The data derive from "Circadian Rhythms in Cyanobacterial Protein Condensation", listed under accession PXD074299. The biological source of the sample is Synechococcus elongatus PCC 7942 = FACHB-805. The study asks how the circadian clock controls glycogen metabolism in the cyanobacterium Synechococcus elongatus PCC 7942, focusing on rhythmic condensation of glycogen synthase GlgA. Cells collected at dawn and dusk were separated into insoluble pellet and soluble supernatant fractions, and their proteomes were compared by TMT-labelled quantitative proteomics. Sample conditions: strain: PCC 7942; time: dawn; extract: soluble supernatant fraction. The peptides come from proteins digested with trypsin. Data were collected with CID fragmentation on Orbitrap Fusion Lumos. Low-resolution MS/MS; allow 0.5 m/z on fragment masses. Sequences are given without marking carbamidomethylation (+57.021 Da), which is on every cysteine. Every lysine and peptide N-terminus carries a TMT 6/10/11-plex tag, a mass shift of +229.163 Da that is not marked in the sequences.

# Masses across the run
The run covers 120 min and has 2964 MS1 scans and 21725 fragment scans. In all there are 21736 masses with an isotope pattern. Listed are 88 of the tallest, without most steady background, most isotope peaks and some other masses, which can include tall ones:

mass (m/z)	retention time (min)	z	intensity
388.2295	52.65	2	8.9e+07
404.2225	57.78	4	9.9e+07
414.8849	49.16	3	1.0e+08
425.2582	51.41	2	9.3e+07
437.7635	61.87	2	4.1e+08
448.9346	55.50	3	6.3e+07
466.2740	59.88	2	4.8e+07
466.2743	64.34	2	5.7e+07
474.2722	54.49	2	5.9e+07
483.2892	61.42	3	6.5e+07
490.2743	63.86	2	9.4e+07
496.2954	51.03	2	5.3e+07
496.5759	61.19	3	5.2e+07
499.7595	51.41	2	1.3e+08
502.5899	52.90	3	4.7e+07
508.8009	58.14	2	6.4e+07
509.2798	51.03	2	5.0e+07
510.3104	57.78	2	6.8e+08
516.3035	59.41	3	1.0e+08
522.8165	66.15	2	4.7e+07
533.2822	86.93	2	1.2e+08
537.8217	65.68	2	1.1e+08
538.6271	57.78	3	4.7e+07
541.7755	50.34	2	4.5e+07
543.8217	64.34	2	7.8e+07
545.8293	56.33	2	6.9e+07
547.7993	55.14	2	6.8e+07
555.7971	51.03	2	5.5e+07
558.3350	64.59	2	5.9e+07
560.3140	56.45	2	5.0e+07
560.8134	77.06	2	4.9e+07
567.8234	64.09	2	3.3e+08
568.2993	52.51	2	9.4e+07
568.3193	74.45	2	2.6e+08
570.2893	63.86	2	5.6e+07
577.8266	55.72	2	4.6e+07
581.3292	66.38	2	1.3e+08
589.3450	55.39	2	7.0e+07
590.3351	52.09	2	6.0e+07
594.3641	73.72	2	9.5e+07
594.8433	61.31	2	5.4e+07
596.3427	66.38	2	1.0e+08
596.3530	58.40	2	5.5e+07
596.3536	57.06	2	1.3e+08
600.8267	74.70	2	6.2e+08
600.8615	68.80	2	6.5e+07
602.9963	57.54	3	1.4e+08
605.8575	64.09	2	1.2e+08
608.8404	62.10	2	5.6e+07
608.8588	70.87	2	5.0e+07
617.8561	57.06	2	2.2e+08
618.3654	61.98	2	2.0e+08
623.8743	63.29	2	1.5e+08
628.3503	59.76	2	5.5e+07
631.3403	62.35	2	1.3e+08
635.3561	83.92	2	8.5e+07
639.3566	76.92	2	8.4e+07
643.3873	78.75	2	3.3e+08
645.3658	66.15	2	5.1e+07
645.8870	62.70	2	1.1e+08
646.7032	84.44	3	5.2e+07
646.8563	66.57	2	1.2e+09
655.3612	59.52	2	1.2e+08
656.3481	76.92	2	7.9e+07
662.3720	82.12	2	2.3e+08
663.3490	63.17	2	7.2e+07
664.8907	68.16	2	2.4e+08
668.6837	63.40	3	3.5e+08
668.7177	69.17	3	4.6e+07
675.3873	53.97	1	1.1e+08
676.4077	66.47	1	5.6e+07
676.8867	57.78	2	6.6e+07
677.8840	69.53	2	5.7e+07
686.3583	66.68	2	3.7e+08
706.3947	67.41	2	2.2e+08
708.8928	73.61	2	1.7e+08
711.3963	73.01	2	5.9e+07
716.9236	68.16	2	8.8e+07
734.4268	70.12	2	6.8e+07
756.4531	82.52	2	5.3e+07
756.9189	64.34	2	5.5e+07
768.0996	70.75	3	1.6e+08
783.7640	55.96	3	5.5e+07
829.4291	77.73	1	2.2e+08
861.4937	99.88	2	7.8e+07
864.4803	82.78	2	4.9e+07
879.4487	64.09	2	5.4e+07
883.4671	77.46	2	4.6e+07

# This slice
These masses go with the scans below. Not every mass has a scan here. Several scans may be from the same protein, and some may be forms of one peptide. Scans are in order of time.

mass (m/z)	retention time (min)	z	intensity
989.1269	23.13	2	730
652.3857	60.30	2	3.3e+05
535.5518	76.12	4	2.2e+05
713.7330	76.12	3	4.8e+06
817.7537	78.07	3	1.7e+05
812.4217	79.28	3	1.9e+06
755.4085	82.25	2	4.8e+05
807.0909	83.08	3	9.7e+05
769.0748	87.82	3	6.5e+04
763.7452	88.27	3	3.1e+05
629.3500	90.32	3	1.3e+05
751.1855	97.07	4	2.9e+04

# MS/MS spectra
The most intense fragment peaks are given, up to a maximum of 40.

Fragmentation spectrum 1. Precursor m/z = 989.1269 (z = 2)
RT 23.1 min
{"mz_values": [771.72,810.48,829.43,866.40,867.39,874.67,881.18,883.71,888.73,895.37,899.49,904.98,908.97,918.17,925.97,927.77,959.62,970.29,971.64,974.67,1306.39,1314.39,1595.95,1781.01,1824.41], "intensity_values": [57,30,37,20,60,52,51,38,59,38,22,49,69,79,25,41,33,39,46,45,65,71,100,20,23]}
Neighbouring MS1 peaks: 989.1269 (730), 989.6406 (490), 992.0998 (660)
Plausible peptides: no confident match

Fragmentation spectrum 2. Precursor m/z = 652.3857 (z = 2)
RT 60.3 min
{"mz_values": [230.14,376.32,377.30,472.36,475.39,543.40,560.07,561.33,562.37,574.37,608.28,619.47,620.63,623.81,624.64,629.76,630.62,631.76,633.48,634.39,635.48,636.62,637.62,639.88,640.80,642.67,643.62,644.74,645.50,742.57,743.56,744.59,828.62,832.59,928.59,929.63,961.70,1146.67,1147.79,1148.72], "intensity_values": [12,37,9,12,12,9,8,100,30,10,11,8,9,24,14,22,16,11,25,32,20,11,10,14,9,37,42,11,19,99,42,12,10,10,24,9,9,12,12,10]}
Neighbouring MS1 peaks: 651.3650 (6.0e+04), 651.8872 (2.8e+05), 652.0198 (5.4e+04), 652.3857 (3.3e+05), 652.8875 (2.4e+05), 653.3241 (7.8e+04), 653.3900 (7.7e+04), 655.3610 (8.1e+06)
Plausible peptides:
#1 LEAQAADK - very strong, 99%
Protein: Lysine--tRNA ligase (lysS, Q31KH4)
Peak labels: 376.32 [y1], 633.48 [y4], 832.59 [y6], 961.70 [y7], 472.36 [b2], 543.40 [b3], 742.57 [b5], 928.59 [b7], 643.62 [precursor-H2O++], 377.30 [y1 isotope], 743.56 [b5 isotope], 929.63 [b7 isotope]

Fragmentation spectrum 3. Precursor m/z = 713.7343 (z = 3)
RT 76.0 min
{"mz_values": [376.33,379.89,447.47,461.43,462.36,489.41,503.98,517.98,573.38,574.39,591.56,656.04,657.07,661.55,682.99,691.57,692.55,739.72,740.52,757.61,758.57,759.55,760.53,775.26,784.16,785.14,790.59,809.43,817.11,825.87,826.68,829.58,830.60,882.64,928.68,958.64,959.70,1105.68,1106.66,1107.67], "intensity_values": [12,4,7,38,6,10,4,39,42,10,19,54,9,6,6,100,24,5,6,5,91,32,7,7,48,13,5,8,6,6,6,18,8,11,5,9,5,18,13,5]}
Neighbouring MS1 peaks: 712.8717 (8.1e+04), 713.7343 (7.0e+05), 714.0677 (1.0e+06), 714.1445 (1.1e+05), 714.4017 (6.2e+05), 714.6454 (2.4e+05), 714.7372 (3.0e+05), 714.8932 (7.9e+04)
Plausible peptides:
#1 LDDPNHIFEAPTALK - very strong, 99%
Protein: Tyrosine--tRNA ligase (tyrS, Q31K19)
Peak labels: 376.33 [y1], 489.41 [y2], 661.55 [y4], 758.57 [y5], 379.89 [y5++], 829.58 [y6], 958.64 [y7], 1105.68 [y8], 784.16 [y12++], 573.38 [b3], 461.43 [b6++], 517.98 [b7++], 591.56 [b8++], 656.04 [b9++], 691.57 [b10++], 790.59 [b12++], 825.87 [b13++], 882.64 [b14++], 817.11 [b13-H2O++], 574.39 [b3 isotope], 759.55 [y5 isotope], 830.60 [y6 isotope], 959.70 [y7 isotope], 1106.66 [y8 isotope]

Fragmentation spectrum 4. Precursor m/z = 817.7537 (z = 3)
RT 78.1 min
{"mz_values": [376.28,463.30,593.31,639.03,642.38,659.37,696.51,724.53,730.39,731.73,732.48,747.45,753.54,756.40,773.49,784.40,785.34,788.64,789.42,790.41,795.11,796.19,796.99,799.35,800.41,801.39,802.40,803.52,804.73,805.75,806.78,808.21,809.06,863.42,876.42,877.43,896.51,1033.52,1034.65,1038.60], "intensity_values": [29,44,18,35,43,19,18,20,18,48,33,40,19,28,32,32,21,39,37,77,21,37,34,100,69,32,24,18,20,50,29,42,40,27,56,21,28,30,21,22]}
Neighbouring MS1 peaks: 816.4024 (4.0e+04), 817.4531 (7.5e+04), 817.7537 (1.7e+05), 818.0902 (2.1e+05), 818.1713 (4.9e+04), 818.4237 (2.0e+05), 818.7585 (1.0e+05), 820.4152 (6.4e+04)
Plausible peptides:
#1 SLGNYVGLNEDALSM[Dioxidation]YSK - weak, 40%
Protein: Tyrosine--tRNA ligase (tyrS, Q31K19), if the peptide is right
Peak labels: 376.28 [y1], 463.30 [y2], 789.42 [y4], 876.42 [y5], 795.11 [y12++], 863.42 [b6], 1033.52 [b8], 639.03 [b10++], 696.51 [b11++], 731.73 [b12++], 788.64 [b13++], 1038.60 [b17++], 877.43 [y5 isotope], 1034.65 [b8 isotope]

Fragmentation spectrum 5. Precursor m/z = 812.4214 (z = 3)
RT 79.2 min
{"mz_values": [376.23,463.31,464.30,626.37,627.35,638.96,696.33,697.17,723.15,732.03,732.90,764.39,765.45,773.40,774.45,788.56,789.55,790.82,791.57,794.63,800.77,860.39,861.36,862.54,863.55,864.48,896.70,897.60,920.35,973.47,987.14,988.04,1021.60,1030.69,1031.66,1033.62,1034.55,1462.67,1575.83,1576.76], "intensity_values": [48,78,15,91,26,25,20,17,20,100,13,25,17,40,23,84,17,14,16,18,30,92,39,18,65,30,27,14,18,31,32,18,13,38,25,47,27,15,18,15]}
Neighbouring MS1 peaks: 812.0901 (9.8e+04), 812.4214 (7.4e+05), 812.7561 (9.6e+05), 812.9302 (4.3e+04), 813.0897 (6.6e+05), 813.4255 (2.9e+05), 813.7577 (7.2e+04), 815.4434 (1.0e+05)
Plausible peptides:
#1 SLGNYVGLNEDALSM[Oxidation]YSK - very strong, 99%
Protein: Tyrosine--tRNA ligase (tyrS, Q31K19)
Peak labels: 376.23 [y1], 463.31 [y2], 626.37 [y3], 773.40 [y4], 860.39 [y5], 973.47 [y6], 764.39 [b5], 863.55 [b6], 920.35 [b7], 1033.62 [b8], 638.96 [b10++], 696.33 [b11++], 1462.67 [b12], 732.03 [b12++], 1575.83 [b13], 788.56 [b13++], 987.14 [b16++], 1030.69 [b17++], 723.15 [b12-H2O++], 896.70 [b15-H2O++], 1021.60 [b17-H2O++], 464.30 [y2 isotope], 627.35 [y3 isotope], 774.45 [y4 isotope], 861.36 [y5 isotope], 864.48 [b6 isotope], 1034.55 [b8 isotope], 1576.76 [b13 isotope]

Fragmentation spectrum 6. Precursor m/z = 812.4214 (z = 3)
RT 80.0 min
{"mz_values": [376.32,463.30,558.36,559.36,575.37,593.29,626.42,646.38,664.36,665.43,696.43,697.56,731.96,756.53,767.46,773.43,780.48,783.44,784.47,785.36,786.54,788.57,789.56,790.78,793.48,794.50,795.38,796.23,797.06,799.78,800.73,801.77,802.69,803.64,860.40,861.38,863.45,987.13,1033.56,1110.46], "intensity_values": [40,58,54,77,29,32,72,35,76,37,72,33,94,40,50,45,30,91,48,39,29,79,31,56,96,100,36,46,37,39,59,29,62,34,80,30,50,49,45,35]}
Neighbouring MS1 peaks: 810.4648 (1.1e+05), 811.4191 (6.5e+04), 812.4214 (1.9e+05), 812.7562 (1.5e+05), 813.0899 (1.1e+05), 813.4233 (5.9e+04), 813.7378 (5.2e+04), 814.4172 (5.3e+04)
Same precursor as scan 5. The peaks in common include that scan's b12++, b13++, b16++, y1, y2, y3, y4 and y5.
Plausible peptides:
#1 SLGNYVGLNEDALSM[Oxidation]YSK - strong, 90%
Protein: Tyrosine--tRNA ligase (tyrS, Q31K19)
Peak labels: 376.32 [y1], 463.30 [y2], 626.42 [y3], 773.43 [y4], 860.40 [y5], 863.45 [b6], 1033.56 [b8], 696.43 [b11++], 731.96 [b12++], 788.57 [b13++], 987.13 [b16++], 861.38 [y5 isotope]

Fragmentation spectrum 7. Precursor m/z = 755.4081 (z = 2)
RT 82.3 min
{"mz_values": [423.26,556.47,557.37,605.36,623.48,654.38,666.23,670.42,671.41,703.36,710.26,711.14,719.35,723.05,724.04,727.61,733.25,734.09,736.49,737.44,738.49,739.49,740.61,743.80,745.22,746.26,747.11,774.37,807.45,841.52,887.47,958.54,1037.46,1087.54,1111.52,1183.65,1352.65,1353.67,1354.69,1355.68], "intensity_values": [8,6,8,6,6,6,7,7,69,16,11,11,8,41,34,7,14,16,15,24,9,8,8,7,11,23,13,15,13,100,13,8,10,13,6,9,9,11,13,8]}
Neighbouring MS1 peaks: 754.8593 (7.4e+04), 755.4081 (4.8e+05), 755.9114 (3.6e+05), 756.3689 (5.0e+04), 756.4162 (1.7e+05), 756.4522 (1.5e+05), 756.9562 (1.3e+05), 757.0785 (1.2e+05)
Plausible peptides:
#1 GSVTEAIAEFTR - very strong, 99%
Protein: Ribosomal RNA small subunit methyltransferase I (rsmI, Q31RW3)
Peak labels: 423.26 [y3], 736.49 [y6], 807.45 [y7], 1037.46 [y9], 703.36 [b5], 774.37 [b6], 887.47 [b7], 958.54 [b8], 1087.54 [b9], 605.36 [y5-H2O], 719.35 [y6-NH3], 556.47 [b4-H2O], 746.26 [precursor-H2O++]

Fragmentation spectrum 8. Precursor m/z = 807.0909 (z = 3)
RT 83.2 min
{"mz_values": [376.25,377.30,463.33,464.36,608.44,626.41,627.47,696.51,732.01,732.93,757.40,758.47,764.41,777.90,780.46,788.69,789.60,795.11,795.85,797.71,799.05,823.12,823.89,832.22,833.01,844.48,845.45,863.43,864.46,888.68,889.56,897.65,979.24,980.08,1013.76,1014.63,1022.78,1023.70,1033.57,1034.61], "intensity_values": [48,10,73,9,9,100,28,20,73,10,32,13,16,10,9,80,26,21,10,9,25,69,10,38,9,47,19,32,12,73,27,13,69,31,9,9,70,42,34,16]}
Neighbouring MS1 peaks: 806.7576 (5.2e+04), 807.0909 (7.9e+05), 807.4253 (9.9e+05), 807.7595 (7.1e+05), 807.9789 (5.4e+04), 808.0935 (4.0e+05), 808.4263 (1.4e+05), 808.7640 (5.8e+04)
Against scan 5, this peptide measures about 15.99 Da lighter. The peaks in common include scan 5's b6, b8, b11++, b12++, b13++, y1, y2 and y3. Shifted by that mass, divided by the ion's charge: scan 5's b16++ to 979.24, b17++ to 1022.78, y4 to 757.40, y5 to 844.48.
Plausible peptides:
#1 SLGNYVGLNEDALSMYSK - strong, 90%
Protein: Tyrosine--tRNA ligase (tyrS, Q31K19)
Peak labels: 376.25 [y1], 463.33 [y2], 626.41 [y3], 757.40 [y4], 844.48 [y5], 764.41 [b5], 863.43 [b6], 1033.57 [b8], 696.51 [b11++], 732.01 [b12++], 788.69 [b13++], 832.22 [b14++], 897.65 [b15++], 979.24 [b16++], 1022.78 [b17++], 608.44 [y3-H2O], 823.12 [b14-H2O++], 888.68 [b15-H2O++], 377.30 [y1 isotope], 464.36 [y2 isotope], 627.47 [y3 isotope], 758.47 [y4 isotope], 864.46 [b6 isotope], 1034.61 [b8 isotope]

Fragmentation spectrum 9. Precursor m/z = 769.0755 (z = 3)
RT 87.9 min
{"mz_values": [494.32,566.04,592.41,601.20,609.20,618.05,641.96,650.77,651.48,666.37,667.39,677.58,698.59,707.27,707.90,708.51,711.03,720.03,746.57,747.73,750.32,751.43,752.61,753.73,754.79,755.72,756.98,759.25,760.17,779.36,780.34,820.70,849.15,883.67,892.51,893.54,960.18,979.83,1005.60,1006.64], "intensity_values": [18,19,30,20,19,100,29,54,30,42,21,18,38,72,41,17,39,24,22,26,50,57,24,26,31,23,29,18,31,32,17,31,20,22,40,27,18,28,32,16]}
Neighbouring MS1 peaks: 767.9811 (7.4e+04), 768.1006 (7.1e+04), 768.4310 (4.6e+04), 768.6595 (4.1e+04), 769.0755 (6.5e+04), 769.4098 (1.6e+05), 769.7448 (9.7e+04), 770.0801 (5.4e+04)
Plausible peptides:
#1 QFQDAGH[Oxidation]TAVLIIGDFTAR - moderate, 70%
Protein: Tyrosine--tRNA ligase (tyrS, Q31K19), if the peptide is right
Peak labels: 494.32 [y4], 609.20 [y5], 666.37 [y6], 779.36 [y7], 892.51 [y8], 1005.60 [y9], 566.04 [b8++], 650.77 [b10++], 707.27 [b11++], 820.70 [b13++], 849.15 [b14++], 641.96 [b10-H2O++], 601.20 [b9++ or y17+++], 667.39 [y6 isotope], 780.34 [y7 isotope], 893.54 [y8 isotope], 1006.64 [y9 isotope]

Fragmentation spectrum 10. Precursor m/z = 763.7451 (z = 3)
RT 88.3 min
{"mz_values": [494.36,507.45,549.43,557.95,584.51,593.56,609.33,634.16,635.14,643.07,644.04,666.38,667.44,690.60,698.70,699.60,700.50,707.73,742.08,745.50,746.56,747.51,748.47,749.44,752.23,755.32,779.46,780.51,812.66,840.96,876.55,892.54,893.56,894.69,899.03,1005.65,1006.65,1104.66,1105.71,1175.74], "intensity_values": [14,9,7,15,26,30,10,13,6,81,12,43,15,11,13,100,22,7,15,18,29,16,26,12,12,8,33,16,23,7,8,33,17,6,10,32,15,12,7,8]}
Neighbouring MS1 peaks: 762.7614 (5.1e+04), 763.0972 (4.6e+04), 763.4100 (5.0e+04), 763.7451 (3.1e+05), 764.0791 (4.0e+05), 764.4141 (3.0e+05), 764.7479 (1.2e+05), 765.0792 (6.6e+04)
Plausible peptides:
#1 QFQDAGHTAVLIIGDFTAR - very strong, 99%
Protein: Tyrosine--tRNA ligase (tyrS, Q31K19)
Peak labels: 494.36 [y4], 609.33 [y5], 666.38 [y6], 779.46 [y7], 892.54 [y8], 1005.65 [y9], 1104.66 [y10], 1175.74 [y11], 707.73 [y13++], 748.47 [b4], 876.55 [b6], 507.45 [b7++], 557.95 [b8++], 593.56 [b9++], 643.07 [b10++], 699.60 [b11++], 812.66 [b13++], 840.96 [b14++], 584.51 [b9-H2O++], 690.60 [b11-H2O++], 667.44 [y6 isotope], 749.44 [b4 isotope], 780.51 [y7 isotope], 893.56 [y8 isotope], 1006.65 [y9 isotope], 1105.71 [y10 isotope]

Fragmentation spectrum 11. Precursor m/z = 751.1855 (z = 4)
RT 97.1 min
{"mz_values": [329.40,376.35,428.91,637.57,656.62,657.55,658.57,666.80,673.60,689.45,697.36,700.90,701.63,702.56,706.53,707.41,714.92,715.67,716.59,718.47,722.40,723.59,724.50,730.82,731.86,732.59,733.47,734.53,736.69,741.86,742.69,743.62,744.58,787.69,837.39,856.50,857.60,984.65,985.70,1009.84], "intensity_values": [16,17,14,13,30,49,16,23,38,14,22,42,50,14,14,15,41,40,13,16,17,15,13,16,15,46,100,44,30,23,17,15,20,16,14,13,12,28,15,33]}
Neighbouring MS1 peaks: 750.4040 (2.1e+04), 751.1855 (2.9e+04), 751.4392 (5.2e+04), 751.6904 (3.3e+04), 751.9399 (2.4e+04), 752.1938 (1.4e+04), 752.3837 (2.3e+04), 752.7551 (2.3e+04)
Plausible peptides:
#1 VEATLIQPTFVIDYPVEISPLAK - very strong, 99%
Protein: Lysine--tRNA ligase (lysS, Q31KH4)
Peak labels: 376.35 [y1], 657.55 [y4], 744.58 [y5], 857.60 [y6], 673.60 [y10++], 787.69 [y12++], 837.39 [y13++], 1009.84 [y16++], 856.50 [b6], 984.65 [b7], 714.92 [b11++], 329.40 [b1 or y4++], 658.57 [y4 isotope], 985.70 [b7 isotope]

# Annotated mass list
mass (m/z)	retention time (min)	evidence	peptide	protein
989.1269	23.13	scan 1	unknown	-
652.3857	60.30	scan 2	LEAQAADK	lysS
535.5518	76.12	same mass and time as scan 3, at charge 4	LDDPNHIFEAPTALK	tyrS
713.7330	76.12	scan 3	LDDPNHIFEAPTALK	tyrS
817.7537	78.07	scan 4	SLGNYVGLNEDALSM[Dioxidation]YSK (only a guess)	tyrS, if the peptide is right
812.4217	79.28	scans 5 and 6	SLGNYVGLNEDALSM[Oxidation]YSK	tyrS
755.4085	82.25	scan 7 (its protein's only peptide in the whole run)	GSVTEAIAEFTR	rsmI (rests on one peptide)
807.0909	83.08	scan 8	SLGNYVGLNEDALSMYSK	tyrS
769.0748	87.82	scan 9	QFQDAGH[Oxidation]TAVLIIGDFTAR (uncertain)	tyrS, if the peptide is right
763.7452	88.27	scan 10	QFQDAGHTAVLIIGDFTAR	tyrS
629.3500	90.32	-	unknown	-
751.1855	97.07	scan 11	VEATLIQPTFVIDYPVEISPLAK	lysS

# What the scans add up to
- Scans 2 and 11: 2 peptides of Lysine--tRNA ligase (lysS, Q31KH4). These scans cover residues 372-394 and 432-439 of its 504 residues.
- Scans 3, 5, 6, 8 and 10: 3 peptides of Tyrosine--tRNA ligase (tyrS, Q31K19). These scans cover residues 66-84, 239-256 and 372-386 of its 402 residues. Scans 4 and 9 may belong here too.